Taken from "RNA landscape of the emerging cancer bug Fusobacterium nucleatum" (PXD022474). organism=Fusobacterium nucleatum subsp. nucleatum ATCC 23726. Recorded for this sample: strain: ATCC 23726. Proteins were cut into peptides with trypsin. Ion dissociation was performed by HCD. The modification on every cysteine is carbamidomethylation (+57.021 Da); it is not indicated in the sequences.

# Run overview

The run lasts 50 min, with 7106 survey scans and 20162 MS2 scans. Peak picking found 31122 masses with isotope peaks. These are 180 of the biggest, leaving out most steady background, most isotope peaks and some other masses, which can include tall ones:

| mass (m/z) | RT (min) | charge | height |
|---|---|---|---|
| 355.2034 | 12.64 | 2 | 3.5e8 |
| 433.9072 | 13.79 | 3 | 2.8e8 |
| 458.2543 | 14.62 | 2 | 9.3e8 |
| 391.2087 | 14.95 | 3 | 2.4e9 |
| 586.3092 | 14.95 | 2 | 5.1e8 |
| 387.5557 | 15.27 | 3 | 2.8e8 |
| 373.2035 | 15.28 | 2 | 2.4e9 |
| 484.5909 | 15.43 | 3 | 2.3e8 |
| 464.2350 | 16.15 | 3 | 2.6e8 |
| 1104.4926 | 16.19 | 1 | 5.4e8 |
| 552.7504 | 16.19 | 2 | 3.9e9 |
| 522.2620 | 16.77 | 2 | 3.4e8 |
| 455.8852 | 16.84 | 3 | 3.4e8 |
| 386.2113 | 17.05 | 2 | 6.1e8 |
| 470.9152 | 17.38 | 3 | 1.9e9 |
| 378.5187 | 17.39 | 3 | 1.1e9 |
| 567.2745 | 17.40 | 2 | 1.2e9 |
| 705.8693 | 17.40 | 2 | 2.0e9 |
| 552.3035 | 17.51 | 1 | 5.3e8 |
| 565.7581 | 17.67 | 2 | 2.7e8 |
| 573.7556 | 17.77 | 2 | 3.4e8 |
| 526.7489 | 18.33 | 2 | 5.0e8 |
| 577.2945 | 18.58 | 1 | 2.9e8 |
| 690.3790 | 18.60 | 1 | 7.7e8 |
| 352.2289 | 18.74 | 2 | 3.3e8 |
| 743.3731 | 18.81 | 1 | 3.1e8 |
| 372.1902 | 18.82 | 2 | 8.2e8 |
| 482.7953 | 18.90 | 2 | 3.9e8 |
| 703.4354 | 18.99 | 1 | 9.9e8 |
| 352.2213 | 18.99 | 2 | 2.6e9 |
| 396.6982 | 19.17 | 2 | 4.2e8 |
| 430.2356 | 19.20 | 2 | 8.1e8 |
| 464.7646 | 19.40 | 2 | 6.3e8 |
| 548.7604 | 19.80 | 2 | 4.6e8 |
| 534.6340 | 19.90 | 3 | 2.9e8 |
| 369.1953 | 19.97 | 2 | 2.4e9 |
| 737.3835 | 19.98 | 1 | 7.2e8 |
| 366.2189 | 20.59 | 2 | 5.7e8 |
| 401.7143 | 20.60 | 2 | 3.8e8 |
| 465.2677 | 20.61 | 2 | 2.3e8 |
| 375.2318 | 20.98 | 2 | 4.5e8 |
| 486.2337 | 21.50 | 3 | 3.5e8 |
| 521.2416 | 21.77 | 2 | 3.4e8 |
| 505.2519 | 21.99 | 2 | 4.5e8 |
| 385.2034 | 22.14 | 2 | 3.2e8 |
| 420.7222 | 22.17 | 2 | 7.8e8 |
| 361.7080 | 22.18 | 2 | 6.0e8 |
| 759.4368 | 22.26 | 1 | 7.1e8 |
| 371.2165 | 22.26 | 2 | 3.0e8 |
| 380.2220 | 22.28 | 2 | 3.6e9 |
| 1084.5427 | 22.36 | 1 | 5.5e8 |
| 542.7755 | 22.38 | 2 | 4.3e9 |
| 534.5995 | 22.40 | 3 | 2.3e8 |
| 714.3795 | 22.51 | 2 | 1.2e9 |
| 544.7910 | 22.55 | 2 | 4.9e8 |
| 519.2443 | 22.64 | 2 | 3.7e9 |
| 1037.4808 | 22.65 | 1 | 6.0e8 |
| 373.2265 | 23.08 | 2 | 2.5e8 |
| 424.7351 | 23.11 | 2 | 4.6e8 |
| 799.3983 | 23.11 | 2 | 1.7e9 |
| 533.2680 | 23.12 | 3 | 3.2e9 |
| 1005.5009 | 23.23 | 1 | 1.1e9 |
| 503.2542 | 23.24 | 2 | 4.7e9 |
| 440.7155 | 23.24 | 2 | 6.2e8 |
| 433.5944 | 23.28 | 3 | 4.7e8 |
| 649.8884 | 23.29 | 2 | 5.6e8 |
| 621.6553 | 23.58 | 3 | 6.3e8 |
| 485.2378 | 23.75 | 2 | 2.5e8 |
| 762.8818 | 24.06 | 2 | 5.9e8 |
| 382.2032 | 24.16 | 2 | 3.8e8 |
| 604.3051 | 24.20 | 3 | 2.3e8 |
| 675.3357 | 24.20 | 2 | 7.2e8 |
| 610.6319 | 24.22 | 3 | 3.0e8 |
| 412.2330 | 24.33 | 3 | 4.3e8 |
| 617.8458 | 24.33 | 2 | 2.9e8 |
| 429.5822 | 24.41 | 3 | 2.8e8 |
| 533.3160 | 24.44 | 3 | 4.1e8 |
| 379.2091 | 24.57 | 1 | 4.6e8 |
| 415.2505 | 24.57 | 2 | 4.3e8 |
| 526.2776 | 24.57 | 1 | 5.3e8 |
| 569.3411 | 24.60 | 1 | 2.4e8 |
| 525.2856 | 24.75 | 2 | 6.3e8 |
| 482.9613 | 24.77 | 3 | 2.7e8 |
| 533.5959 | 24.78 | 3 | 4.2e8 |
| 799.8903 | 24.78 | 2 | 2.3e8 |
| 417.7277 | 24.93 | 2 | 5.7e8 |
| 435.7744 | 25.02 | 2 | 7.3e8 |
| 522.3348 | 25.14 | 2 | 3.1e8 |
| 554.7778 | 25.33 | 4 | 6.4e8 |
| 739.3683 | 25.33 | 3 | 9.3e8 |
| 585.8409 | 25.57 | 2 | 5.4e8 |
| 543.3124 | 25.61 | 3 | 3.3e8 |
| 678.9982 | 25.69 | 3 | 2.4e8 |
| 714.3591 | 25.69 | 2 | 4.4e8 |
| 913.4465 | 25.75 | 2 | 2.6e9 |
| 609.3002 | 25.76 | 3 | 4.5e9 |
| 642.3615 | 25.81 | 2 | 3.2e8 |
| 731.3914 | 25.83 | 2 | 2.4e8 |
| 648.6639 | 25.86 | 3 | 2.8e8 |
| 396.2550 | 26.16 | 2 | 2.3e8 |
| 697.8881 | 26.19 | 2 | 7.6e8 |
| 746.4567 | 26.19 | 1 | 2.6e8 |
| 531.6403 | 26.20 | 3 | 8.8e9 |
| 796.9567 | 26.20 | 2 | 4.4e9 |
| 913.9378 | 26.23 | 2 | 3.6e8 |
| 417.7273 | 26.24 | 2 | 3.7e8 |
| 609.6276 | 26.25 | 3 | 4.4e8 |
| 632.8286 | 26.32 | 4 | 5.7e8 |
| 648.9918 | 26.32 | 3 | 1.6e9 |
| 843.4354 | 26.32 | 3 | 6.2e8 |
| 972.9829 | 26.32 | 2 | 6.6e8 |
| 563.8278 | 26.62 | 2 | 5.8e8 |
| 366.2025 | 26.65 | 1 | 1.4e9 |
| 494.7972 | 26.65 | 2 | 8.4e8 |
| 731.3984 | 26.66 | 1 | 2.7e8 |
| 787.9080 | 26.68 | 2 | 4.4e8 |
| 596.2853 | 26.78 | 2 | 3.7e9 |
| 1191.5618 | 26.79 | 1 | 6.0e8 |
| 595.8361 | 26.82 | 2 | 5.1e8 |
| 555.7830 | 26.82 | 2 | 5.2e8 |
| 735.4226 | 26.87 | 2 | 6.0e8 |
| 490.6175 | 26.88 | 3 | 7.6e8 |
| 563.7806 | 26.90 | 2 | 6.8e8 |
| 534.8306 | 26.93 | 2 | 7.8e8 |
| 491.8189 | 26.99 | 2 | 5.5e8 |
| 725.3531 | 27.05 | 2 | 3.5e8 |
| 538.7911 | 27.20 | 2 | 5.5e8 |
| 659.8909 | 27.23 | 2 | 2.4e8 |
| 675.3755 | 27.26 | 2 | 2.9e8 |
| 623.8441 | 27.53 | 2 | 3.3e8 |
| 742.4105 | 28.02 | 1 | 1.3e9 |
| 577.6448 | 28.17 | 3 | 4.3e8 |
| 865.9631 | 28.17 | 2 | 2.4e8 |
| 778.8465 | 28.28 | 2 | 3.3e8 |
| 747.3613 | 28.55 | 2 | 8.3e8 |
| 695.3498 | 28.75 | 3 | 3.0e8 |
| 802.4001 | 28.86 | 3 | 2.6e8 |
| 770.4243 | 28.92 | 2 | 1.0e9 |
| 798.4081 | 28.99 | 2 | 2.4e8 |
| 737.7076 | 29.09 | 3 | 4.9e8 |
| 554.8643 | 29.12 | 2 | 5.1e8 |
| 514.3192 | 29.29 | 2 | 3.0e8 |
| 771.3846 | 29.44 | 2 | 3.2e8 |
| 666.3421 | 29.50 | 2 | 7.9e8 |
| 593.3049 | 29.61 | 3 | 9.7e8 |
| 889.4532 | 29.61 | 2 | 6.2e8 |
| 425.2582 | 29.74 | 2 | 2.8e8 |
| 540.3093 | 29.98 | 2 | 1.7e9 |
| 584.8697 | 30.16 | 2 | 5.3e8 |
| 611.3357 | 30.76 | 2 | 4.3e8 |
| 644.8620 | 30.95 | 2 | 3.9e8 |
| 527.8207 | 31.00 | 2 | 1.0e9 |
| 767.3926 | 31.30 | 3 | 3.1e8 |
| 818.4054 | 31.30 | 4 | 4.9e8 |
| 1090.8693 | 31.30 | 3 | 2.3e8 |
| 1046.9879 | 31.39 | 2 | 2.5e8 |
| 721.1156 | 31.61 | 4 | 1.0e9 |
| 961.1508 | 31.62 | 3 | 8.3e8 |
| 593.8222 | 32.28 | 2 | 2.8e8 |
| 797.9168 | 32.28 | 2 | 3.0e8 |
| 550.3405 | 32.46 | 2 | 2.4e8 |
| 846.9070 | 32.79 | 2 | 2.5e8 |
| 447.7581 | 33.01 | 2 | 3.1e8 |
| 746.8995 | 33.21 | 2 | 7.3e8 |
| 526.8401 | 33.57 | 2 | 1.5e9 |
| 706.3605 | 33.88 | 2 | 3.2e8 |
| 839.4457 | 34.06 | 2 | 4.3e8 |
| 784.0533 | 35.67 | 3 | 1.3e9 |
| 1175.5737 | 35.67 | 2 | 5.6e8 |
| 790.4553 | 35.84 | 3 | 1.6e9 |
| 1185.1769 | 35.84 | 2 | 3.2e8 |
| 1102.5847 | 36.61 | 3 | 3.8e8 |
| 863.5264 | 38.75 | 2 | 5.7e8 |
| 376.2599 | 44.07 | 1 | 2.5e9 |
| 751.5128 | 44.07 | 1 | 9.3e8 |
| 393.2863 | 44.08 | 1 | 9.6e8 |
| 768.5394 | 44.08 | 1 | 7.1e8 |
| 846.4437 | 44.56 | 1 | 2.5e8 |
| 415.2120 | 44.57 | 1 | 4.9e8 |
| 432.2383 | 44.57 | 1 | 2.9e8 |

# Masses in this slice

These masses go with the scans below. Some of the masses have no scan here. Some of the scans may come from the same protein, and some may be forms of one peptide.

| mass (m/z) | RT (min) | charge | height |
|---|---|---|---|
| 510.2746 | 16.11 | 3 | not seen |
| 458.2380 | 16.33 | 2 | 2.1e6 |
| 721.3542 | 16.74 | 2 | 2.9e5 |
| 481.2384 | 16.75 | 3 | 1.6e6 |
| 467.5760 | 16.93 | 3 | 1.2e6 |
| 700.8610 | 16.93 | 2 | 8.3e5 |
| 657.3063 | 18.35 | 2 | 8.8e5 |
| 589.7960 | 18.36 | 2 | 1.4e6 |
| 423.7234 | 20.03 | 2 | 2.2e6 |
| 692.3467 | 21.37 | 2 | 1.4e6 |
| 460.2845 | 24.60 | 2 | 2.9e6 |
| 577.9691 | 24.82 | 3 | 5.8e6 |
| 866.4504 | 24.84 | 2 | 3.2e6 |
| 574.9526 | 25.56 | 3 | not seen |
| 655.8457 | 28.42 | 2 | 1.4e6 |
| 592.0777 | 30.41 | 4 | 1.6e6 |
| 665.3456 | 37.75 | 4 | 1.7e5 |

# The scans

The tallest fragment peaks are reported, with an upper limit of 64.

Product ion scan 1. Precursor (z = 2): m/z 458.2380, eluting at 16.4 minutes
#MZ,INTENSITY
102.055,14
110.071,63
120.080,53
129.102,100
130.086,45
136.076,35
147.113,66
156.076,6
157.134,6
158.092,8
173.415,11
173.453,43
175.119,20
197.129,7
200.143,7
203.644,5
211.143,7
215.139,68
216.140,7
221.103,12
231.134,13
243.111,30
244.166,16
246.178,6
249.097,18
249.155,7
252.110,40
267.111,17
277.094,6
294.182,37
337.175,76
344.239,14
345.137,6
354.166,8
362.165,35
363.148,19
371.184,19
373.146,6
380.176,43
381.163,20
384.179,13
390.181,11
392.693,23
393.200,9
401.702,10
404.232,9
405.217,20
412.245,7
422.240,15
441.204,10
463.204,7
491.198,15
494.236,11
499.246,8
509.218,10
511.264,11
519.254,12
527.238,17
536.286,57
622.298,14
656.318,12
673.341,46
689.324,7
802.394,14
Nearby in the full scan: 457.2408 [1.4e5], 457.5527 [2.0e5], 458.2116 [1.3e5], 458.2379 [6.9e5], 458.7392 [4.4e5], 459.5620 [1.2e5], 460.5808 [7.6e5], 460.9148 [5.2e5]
Annotated peaks: y1 +K = 147.113; y2 +F = 294.182; y3 +Q = 422.240; y4 +N = 536.286; y5 +H = 673.341; y5(2+) = 337.175; y6 +E = 802.394; y6(2+) = 401.702; b4 = 494.236; b5 +Q = 622.298; y1-18 = 129.102; y1-17 = 130.086; y3-18 = 404.232; y3-17 = 405.217; y4-17 = 519.254; y5-17 = 656.318; y6-18(2+) = 392.693; a2 = 215.139; int NQ = 243.111; int EH-18 = 249.097; int HN = 252.110; int EH = 267.111; int NQF = 390.181; int HNQF = 527.238; Imm-E = 102.055; Imm-H = 110.071; Imm-F = 120.080; a2 iso1 = 216.140
Top hit: LEHNQFK
Conf.: 0.99
Source protein: threonine ammonia-lyase (ilvA, D5RDB3)

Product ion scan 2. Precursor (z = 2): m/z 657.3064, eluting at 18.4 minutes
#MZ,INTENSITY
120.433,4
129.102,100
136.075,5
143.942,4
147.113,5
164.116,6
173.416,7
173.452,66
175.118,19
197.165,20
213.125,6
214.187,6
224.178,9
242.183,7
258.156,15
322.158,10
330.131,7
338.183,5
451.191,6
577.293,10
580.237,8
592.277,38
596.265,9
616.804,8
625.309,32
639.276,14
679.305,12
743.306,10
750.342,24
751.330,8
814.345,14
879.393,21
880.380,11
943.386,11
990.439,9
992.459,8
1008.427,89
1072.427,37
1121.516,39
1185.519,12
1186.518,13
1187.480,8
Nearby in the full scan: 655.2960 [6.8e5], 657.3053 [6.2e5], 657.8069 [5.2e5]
Annotated peaks: y1 +R = 175.118; y2 +M(+15.99) = 322.158; y3 +E = 451.191; y4 +E = 580.237; y5 +Y = 743.306; y6 +A = 814.345; y7 +E = 943.386; y8 +E = 1072.427; y9 +I = 1185.519; b2 +KI = 242.183; b8 = 992.459; y2-64 = 258.156; y5-64 = 679.305; y6-64 = 750.342; y8-64 = 1008.427; y9-64 = 1121.516; b2-18 = 224.178; a2 = 214.187; prec-64(2+) = 625.309; int EEA = 330.131; Imm-Y = 136.075; y9 iso1 = 1186.518
Top hit: KIEEAYEEM(+15.99)R
Conf.: 0.99
Source protein: Small ribosomal subunit protein uS2 (rpsB, Q8RIH7)

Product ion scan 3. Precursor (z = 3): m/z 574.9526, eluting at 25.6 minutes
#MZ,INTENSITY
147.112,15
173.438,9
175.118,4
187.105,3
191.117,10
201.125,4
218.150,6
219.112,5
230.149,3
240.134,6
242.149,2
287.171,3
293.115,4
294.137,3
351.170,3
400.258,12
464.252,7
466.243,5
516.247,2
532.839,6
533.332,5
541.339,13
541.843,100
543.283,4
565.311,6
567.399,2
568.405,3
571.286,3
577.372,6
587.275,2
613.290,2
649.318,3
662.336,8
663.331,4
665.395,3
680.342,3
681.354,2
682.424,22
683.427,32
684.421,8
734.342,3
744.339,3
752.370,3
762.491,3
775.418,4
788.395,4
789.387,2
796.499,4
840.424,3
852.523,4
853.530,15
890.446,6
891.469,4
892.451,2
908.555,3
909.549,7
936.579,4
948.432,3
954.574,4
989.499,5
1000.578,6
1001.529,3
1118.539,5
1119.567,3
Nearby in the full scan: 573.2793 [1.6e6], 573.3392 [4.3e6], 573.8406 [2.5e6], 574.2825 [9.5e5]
Annotated peaks: y1 +K = 147.112; y2 +A = 218.150; y6 = 662.336; y7 +L = 775.418; y8 +D = 890.446; y14(2+) = 788.395; b2 +FA = 219.112; b6 = 734.342; b8 +VD = 948.432; y2-17 = 201.125; b5-18 = 587.275; b13-18(2+) = 744.339; a2 = 191.117
Top hit: FAEEKEVDLSDEIAK
Conf.: 0.99
Source protein: Acetyl-coenzyme A carboxylase carboxyl transferase subunit alpha (accA, Q8RG99)

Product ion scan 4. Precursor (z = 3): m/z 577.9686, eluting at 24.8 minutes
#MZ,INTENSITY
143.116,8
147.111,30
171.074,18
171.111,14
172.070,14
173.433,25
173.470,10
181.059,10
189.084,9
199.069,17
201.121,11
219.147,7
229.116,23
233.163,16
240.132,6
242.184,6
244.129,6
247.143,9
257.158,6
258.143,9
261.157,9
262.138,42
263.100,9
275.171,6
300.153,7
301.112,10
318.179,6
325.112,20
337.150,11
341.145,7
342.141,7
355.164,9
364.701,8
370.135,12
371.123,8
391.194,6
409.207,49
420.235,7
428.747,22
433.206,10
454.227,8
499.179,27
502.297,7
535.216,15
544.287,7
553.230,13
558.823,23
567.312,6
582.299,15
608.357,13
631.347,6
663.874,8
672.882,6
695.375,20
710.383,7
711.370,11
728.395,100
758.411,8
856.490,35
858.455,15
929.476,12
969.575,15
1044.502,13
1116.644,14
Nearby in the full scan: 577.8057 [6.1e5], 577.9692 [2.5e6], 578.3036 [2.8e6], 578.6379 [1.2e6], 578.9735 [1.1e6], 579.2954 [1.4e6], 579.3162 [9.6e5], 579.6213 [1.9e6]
Annotated peaks: y1 +K = 147.111; y2 +Q = 275.171; y4 +NL = 502.297; y5 +E = 631.347; y6 +P = 728.395; y6(2+) = 364.701; y7 +K = 856.490; y7(2+) = 428.747; y8 +I = 969.575; y9 +F = 1116.644; y9(2+) = 558.823; y10(2+) +V = 608.357; y11(2+) +E = 672.882; y13(2+) +GN = 758.411; y2-17 = 258.143; y6-18 = 710.383; y6-17 = 711.370; y7-17(2+) = 420.235; y11-18(2+) = 663.874; b2-18 = 199.069; b4-18 = 370.135; b4-17 = 371.123; b5-18 = 499.179; a2 = 189.084; int GN = 172.070; int EV-28 = 201.121; int EV = 229.116; int FI-28 = 233.163; int IK = 242.184; int VF = 247.143; int FI = 261.157; int GNE = 301.112; int PEN = 341.145; int PENL = 454.227
Top hit: ESGNEVFIKPENLQK
Conf.: 0.99
Source protein: threonine ammonia-lyase (ilvA, D5RDB3)

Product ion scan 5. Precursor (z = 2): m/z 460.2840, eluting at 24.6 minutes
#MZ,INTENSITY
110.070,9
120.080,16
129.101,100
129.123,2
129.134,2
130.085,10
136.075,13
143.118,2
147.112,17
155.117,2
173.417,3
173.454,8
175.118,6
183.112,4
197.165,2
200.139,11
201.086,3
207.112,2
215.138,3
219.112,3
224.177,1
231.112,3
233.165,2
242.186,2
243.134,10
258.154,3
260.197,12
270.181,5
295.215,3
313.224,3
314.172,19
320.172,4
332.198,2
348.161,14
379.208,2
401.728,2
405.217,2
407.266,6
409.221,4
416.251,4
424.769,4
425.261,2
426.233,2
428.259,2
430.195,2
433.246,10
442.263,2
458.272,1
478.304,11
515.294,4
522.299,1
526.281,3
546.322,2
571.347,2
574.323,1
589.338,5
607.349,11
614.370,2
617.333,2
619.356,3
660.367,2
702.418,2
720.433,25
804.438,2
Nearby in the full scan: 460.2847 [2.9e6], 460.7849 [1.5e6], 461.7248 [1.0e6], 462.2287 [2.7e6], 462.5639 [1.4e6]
Annotated peaks: y1 +K = 147.112; y2 +I = 260.197; y3 +F = 407.266; y4 +A = 478.304; y5 +E = 607.349; y6 +L = 720.433; y7(2+) +K = 424.769; b2 +AK = 200.139; b3 +L = 313.224; b4 +E = 442.263; b6 +AF = 660.367; y1-18 = 129.101; y1-17 = 130.085; y2-18 = 242.186; y5-18 = 589.338; y6-18 = 702.418; y7-17(2+) = 416.251; b2-17 = 183.112; b3-18 = 295.215; int LEA = 314.172; int AFI = 332.198; Imm-F = 120.080
Top hit: AKLEAFIK
Conf.: 0.99
Source protein: threonine ammonia-lyase (ilvA, D5RDB3)

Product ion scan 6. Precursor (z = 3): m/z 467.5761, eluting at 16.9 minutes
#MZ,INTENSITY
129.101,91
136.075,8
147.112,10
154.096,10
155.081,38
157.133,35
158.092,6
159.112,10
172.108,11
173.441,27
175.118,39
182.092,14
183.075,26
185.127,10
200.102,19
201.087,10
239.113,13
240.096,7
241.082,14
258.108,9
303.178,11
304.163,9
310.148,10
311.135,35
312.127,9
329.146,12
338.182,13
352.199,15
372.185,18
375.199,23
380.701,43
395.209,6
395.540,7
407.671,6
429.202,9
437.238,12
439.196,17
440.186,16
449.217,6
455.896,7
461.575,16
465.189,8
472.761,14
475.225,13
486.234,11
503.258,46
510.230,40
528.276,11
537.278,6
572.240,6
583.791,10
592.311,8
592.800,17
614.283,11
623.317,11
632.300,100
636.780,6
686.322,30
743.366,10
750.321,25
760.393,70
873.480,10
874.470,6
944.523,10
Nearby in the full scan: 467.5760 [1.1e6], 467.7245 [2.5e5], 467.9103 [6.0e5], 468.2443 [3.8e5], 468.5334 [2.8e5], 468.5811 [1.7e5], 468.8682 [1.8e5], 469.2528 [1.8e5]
Annotated peaks: y1 +R = 175.118; y2 +E = 304.163; y3 +A = 375.199; y4 +Q = 503.258; y5 +E = 632.300; y6 +K = 760.393; y6(2+) = 380.701; y7 +I = 873.480; y7(2+) = 437.238; y8 +A = 944.523; y8(2+) = 472.761; y9(2+) +E = 537.278; b2 +QA = 200.102; y1-17 = 158.092; y4-17 = 486.234; y5-18 = 614.283; y6-17 = 743.366; y6-17(2+) = 372.185; y9-18(2+) = 528.276; y10-18(2+) = 592.311; y10-17(2+) = 592.800; b2-18 = 182.092; b2-17 = 183.075; b3-18 = 310.148; b3-17 = 311.135; b4-18 = 439.196; b5-18 = 510.230; b6-18 = 623.317; a2 = 172.108; prec-18(3+) = 461.575; int AI-28 = 157.133; int AI = 185.127; int EA = 201.087; int QE-18 = 240.096; int QE = 258.108; int AQE = 329.146
Top hit: QAQEAIKEQAER
Conf.: 0.99
Source protein: Small ribosomal subunit protein uS2 (rpsB, Q8RIH7)

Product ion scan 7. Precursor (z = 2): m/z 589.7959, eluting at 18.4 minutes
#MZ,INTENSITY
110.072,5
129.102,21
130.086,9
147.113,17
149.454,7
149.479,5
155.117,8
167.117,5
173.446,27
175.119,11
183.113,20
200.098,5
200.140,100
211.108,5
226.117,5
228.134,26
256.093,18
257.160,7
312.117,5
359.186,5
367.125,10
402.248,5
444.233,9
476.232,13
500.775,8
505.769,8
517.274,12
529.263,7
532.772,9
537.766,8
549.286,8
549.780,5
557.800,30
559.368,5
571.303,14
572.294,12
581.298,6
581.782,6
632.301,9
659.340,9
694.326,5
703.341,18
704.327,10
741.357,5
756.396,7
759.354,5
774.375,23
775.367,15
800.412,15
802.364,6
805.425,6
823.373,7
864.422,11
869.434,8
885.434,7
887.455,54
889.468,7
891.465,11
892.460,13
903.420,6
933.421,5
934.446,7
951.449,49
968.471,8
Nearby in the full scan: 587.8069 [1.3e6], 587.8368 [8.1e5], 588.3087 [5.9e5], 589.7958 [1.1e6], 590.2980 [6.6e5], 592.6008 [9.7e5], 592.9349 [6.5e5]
Annotated peaks: y1 +K = 147.113; y5 = 694.326; y7 +GI = 864.422; y8 +S = 951.449; y8(2+) = 476.232; y9(2+) +L = 532.772; b2 +NL = 228.134; b7 = 756.396; b8 +M(+15.99) = 903.420; y1-18 = 129.102; y1-17 = 130.086; y8-64 = 887.455; y8-17 = 934.446; y8-64(2+) = 444.233; y9-64(2+) = 500.775; b2-17 = 211.108; b8-18 = 885.434; b9-64 = 968.471; a2 = 200.140
Top hit: NLSGIRDM(+15.99)EK
Conf.: 0.99
Source protein: Small ribosomal subunit protein uS2 (rpsB, Q8RIH7)

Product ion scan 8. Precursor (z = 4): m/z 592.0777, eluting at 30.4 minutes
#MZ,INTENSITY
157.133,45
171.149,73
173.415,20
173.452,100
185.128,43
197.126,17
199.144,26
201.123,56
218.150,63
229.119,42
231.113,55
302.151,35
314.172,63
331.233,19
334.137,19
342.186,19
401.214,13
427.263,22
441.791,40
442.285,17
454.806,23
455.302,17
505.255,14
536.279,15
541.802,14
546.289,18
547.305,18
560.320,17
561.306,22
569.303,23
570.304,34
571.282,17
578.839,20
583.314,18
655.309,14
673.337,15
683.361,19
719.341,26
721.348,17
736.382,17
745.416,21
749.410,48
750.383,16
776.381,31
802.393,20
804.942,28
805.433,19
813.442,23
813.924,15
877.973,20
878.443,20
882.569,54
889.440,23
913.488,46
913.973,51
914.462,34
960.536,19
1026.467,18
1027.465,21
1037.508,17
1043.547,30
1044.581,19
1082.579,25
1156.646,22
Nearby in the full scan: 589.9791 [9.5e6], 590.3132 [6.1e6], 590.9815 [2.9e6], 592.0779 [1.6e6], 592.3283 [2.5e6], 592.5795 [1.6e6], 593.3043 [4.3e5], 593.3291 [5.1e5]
Compared with scan 1, the neutral mass is about 1449.82 Da heavier. Shared peaks include scan 1's y4, y5 and y6.
Annotated peaks: y4 = 536.279; y5 +H = 673.337; y6 +E = 802.393; y8 +KL = 1043.547; y9 +I = 1156.646; y13(2+) = 749.410; y14(2+) +Q = 813.442; y15(2+) +E = 877.973; y16(2+) +A = 913.488; b2 +VV = 199.144; b3 +D = 314.172; b4 +L = 427.263; y9-17(2+) = 570.304; y14-17(2+) = 804.942; a2 = 171.149
Top hit: VVDLIAEQGANVIKLEHNQFK
Conf.: 0.99
Source protein: threonine ammonia-lyase (ilvA, D5RDB3)

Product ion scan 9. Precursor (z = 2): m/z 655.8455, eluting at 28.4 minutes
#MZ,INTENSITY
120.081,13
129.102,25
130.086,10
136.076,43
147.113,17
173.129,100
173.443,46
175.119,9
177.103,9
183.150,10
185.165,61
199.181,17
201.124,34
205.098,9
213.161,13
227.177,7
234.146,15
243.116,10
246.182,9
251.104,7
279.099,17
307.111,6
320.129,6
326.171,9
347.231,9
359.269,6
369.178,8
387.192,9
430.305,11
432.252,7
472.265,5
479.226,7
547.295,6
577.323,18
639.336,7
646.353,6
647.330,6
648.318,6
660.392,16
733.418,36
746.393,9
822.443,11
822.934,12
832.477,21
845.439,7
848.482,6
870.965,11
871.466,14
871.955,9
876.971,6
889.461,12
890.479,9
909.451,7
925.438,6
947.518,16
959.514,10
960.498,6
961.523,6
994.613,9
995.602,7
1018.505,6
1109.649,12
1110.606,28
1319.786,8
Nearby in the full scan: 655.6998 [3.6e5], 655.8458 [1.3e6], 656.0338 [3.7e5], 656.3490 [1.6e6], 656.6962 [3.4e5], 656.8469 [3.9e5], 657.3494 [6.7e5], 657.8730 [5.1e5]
Annotated peaks: y1 +K = 147.113; y2 +S = 234.146; y3 +I = 347.231; y5 +TE = 577.323; y7 +GV = 733.418; y8 +V = 832.477; y9 +D = 947.518; b2 +SI = 201.124; y1-18 = 129.102; y1-17 = 130.086; a2 = 173.129; prec-17(2+) = 647.330; int GVTE = 387.192; Imm-Y = 136.076
Top hit: SIYDVGVTEISK
Conf.: 0.99
Source protein: Urocanate hydratase (hutU, D5RDU2)

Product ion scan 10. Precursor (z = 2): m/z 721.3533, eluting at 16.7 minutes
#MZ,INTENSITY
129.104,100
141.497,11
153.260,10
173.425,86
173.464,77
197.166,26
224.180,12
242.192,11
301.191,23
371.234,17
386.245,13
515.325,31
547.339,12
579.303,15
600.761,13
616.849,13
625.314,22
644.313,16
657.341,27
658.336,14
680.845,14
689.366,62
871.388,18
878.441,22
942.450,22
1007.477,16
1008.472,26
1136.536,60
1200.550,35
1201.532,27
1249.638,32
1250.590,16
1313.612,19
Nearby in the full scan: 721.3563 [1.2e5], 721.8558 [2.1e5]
Against scan 2, the neutral mass is about 128.09 Da heavier. Moved by the same mass: that scan's y5 to 871.388 (y6 here), y6 to 942.450 (y7 here), y9 to 1313.612 (y10 here).
Annotated peaks: y4 = 579.303; y6 +YE = 871.388; y7 +A = 942.450; y9 +EE = 1200.550; y9(2+) = 600.761; y10 +I = 1313.612; b2 +KI = 242.192; b3 +E = 371.234; y1-18 = 129.104; y7-64 = 878.441; y9-64 = 1136.536; b2-18 = 224.180; prec-64(2+) = 689.366
Top hit: KIEEAYEEM(+15.99)RK
Conf.: 0.90
Source protein: Small ribosomal subunit protein uS2 (rpsB, Q8RIH7)

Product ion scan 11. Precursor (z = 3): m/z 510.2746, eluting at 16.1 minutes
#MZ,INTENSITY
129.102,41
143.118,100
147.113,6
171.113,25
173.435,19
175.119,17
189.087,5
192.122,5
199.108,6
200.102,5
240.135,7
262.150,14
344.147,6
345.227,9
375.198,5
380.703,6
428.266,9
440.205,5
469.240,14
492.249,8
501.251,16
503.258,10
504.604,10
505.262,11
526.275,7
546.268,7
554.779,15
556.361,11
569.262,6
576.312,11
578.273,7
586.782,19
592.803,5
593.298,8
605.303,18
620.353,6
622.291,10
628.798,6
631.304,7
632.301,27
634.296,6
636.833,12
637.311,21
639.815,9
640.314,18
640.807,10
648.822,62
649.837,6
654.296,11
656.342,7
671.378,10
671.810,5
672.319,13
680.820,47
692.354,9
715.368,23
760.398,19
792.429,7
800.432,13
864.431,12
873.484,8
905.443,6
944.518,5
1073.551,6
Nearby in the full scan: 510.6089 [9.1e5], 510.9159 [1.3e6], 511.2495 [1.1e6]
Relative to scan 6, the neutral mass is about 128.10 Da heavier. Recurring here: scan 6's y1, y3, y4, y5, y6, y6(2+), y7 and y8.
Annotated peaks: y1 +R = 175.119; y3 +AE = 375.198; y4 +Q = 503.258; y5 +E = 632.301; y6 +K = 760.398; y6(2+) = 380.703; y7 +I = 873.484; y8 +A = 944.518; y9 +E = 1073.551; y11(2+) +AQ = 636.833; b6 = 656.342; y10-17(2+) = 592.803; y12-17(2+) = 692.354; b2-17 = 240.135; prec-17(3+) = 504.604
Top hit: KQAQEAIKEQAER
Conf.: 0.99
Source protein: Small ribosomal subunit protein uS2 (rpsB, Q8RIH7)

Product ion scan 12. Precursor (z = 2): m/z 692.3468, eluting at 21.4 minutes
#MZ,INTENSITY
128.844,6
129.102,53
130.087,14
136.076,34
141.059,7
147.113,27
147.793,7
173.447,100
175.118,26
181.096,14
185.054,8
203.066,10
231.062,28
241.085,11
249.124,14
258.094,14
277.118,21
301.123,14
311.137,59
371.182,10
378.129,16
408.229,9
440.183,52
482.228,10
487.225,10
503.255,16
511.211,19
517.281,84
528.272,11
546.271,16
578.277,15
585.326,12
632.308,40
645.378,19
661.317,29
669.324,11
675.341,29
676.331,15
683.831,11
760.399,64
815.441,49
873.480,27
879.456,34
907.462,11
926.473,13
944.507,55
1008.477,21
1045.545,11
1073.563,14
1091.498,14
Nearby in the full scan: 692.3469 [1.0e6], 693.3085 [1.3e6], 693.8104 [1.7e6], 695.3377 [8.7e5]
Relative to scan 6, this peptide measures about 17.03 Da lighter. Shared peaks include scan 6's y1, y4, y5, y6, y7 and y8.
Annotated peaks: y1 +R = 175.118; y4 +QAE = 503.255; y5 +E = 632.308; y6 +K = 760.399; y7 +I = 873.480; y8 +A = 944.507; y9 +E = 1073.563; b3 +(-17.03)-QAQ = 311.137; b4 +E = 440.183; b5 +A = 511.211; y9-18(2+) = 528.272; prec-17(2+) = 683.831
Top hit: (-17.03)-QAQEAIKEQAER
Conf.: 0.99
Source protein: Small ribosomal subunit protein uS2 (rpsB, Q8RIH7)

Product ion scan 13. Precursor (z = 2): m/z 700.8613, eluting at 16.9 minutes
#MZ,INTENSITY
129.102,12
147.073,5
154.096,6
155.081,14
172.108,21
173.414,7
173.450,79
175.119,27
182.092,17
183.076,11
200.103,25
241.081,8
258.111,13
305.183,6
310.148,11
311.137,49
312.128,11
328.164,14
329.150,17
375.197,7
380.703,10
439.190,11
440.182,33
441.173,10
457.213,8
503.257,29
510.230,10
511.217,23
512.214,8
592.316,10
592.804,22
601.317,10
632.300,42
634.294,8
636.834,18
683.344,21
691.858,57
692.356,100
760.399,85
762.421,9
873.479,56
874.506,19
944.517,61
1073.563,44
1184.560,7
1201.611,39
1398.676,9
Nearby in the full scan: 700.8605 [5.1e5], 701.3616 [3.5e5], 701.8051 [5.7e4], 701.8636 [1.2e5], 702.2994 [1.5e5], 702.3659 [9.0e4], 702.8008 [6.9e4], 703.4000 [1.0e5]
The same neutral mass as scan 6, in a different charge state and at about the same time. Shared peaks include that scan's y1, y3, y4, y5, y6, y6(2+), y7 and y8.
Annotated peaks: y1 +R = 175.119; y3 +AE = 375.197; y4 +Q = 503.257; y5 +E = 632.300; y6 +K = 760.399; y6(2+) = 380.703; y7 +I = 873.479; y8 +A = 944.517; y9 +E = 1073.563; y10 +Q = 1201.611; y10(2+) = 601.317; y11(2+) +A = 636.834; b2 +QA = 200.103; b3 +Q = 328.164; b4 +E = 457.213; y10-18(2+) = 592.316; y10-17(2+) = 592.804; b2-18 = 182.092; b2-17 = 183.076; b3-18 = 310.148; b3-17 = 311.137; b4-18 = 439.190; b4-17 = 440.182; b5-18 = 510.230; b5-17 = 511.217; a2 = 172.108; prec-18(2+) = 691.858; prec-17(2+) = 692.356; int QE = 258.111
Top hit: QAQEAIKEQAER
Conf.: 0.99
Source protein: Small ribosomal subunit protein uS2 (rpsB, Q8RIH7)

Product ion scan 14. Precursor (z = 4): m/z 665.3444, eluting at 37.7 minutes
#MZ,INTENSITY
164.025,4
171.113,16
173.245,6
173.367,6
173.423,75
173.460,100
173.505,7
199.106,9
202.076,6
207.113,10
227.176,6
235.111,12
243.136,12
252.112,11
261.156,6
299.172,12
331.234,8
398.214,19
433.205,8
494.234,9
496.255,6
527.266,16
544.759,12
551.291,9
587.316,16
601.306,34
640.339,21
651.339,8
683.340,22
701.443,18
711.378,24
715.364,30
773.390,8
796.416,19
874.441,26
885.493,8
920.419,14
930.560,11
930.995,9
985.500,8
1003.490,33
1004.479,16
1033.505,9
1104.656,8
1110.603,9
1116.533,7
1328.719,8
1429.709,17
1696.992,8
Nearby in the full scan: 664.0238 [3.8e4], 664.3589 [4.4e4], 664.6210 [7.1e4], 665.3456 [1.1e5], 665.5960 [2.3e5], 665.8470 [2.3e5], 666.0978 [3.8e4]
Annotated peaks: y2 +NK = 261.156; y3 +H = 398.214; y4 +E = 527.266; y5 +I = 640.339; y6 +A = 711.378; y7 +Y = 874.441; y8 +E = 1003.490; b2 +TP = 199.106; b4 +YA = 433.205; b10(2+) = 544.759; b11(2+) +I = 601.306; b13 +VE = 1429.709; b13(2+) = 715.364; y16-18(2+) = 930.995; a2 = 171.113; int IEHN = 494.234
Top hit: TPYAIAYHGNIVEILEYAIEHNK
Conf.: 0.99
Source protein: Urocanate hydratase (hutU, D5RDU2)

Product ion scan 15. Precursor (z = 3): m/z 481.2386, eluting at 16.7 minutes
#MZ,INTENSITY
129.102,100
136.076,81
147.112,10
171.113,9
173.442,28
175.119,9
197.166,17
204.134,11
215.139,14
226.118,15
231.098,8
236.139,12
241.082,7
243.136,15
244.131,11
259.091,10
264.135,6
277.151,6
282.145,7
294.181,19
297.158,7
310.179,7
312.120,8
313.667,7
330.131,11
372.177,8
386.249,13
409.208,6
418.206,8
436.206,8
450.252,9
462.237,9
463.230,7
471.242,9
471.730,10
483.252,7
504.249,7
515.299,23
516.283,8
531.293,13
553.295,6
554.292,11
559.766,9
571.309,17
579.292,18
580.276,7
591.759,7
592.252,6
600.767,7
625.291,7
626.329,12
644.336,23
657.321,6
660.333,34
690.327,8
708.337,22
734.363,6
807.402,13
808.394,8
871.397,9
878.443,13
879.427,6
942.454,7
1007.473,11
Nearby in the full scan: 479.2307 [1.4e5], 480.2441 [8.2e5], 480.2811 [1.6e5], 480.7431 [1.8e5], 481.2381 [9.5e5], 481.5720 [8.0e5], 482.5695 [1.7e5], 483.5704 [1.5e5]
The same neutral mass as scan 10, in a different charge state and at about the same time. Recurring here: that scan's y4, y6 and y9(2+).
Annotated peaks: y1 +K = 147.112; y3 +M(+15.99)R = 450.252; y4 +E = 579.292; y5 +E = 708.337; y6 +Y = 871.397; y6(2+) = 436.206; y7(2+) +A = 471.730; y9(2+) +EE = 600.767; b5 = 571.309; b6 +Y = 734.363; y1-18 = 129.102; y3-64 = 386.249; y5-64 = 644.336; y5-18 = 690.327; y6-64 = 807.402; y7-64 = 878.443; y9-18(2+) = 591.759; y9-17(2+) = 592.252; b4-17 = 483.252; b5-18 = 553.295; b5-17 = 554.292; b5-18(2+) = 277.151; int EEA-18 = 312.120; int EEA = 330.131; int IEE = 372.177; Imm-Y = 136.076
Top hit: KIEEAYEEM(+15.99)RK
Conf.: 0.99
Source protein: Small ribosomal subunit protein uS2 (rpsB, Q8RIH7)

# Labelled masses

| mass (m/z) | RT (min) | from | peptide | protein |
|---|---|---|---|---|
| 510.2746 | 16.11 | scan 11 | KQAQEAIKEQAER | rpsB |
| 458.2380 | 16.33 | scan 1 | LEHNQFK | ilvA |
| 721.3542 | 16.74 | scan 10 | KIEEAYEEM(+15.99)RK | rpsB |
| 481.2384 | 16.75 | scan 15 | KIEEAYEEM(+15.99)RK | rpsB |
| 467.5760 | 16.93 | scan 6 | QAQEAIKEQAER | rpsB |
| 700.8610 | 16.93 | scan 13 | QAQEAIKEQAER | rpsB |
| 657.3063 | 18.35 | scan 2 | KIEEAYEEM(+15.99)R | rpsB |
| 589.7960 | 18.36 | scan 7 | NLSGIRDM(+15.99)EK | rpsB |
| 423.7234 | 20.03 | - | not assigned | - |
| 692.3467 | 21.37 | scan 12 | (-17.03)-QAQEAIKEQAER | rpsB |
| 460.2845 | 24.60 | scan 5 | AKLEAFIK | ilvA |
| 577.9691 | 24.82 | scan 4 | ESGNEVFIKPENLQK | ilvA |
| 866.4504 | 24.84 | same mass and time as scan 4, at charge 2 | ESGNEVFIKPENLQK | ilvA |
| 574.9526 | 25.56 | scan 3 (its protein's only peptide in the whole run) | FAEEKEVDLSDEIAK | accA (rests on one peptide) |
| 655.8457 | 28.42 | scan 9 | SIYDVGVTEISK | hutU |
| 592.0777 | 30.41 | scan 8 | VVDLIAEQGANVIKLEHNQFK | ilvA |
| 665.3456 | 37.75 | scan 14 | TPYAIAYHGNIVEILEYAIEHNK | hutU |

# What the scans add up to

- Scans 1, 4, 5 and 8: 4 peptides of threonine ammonia-lyase (ilvA, D5RDB3). These scans cover residues 2-9, 32-46 and 340-360 of its 404 residues.
- Scans 2, 6, 7, 10, 11, 12, 13 and 15: 5 peptides of Small ribosomal subunit protein uS2 (rpsB, Q8RIH7). These scans cover residues 49-59, 74-86 and 148-157 of its 247 residues.
- Scans 9 and 14: 2 peptides of Urocanate hydratase (hutU, D5RDU2). These scans cover residues 316-338 and 413-424 of its 673 residues.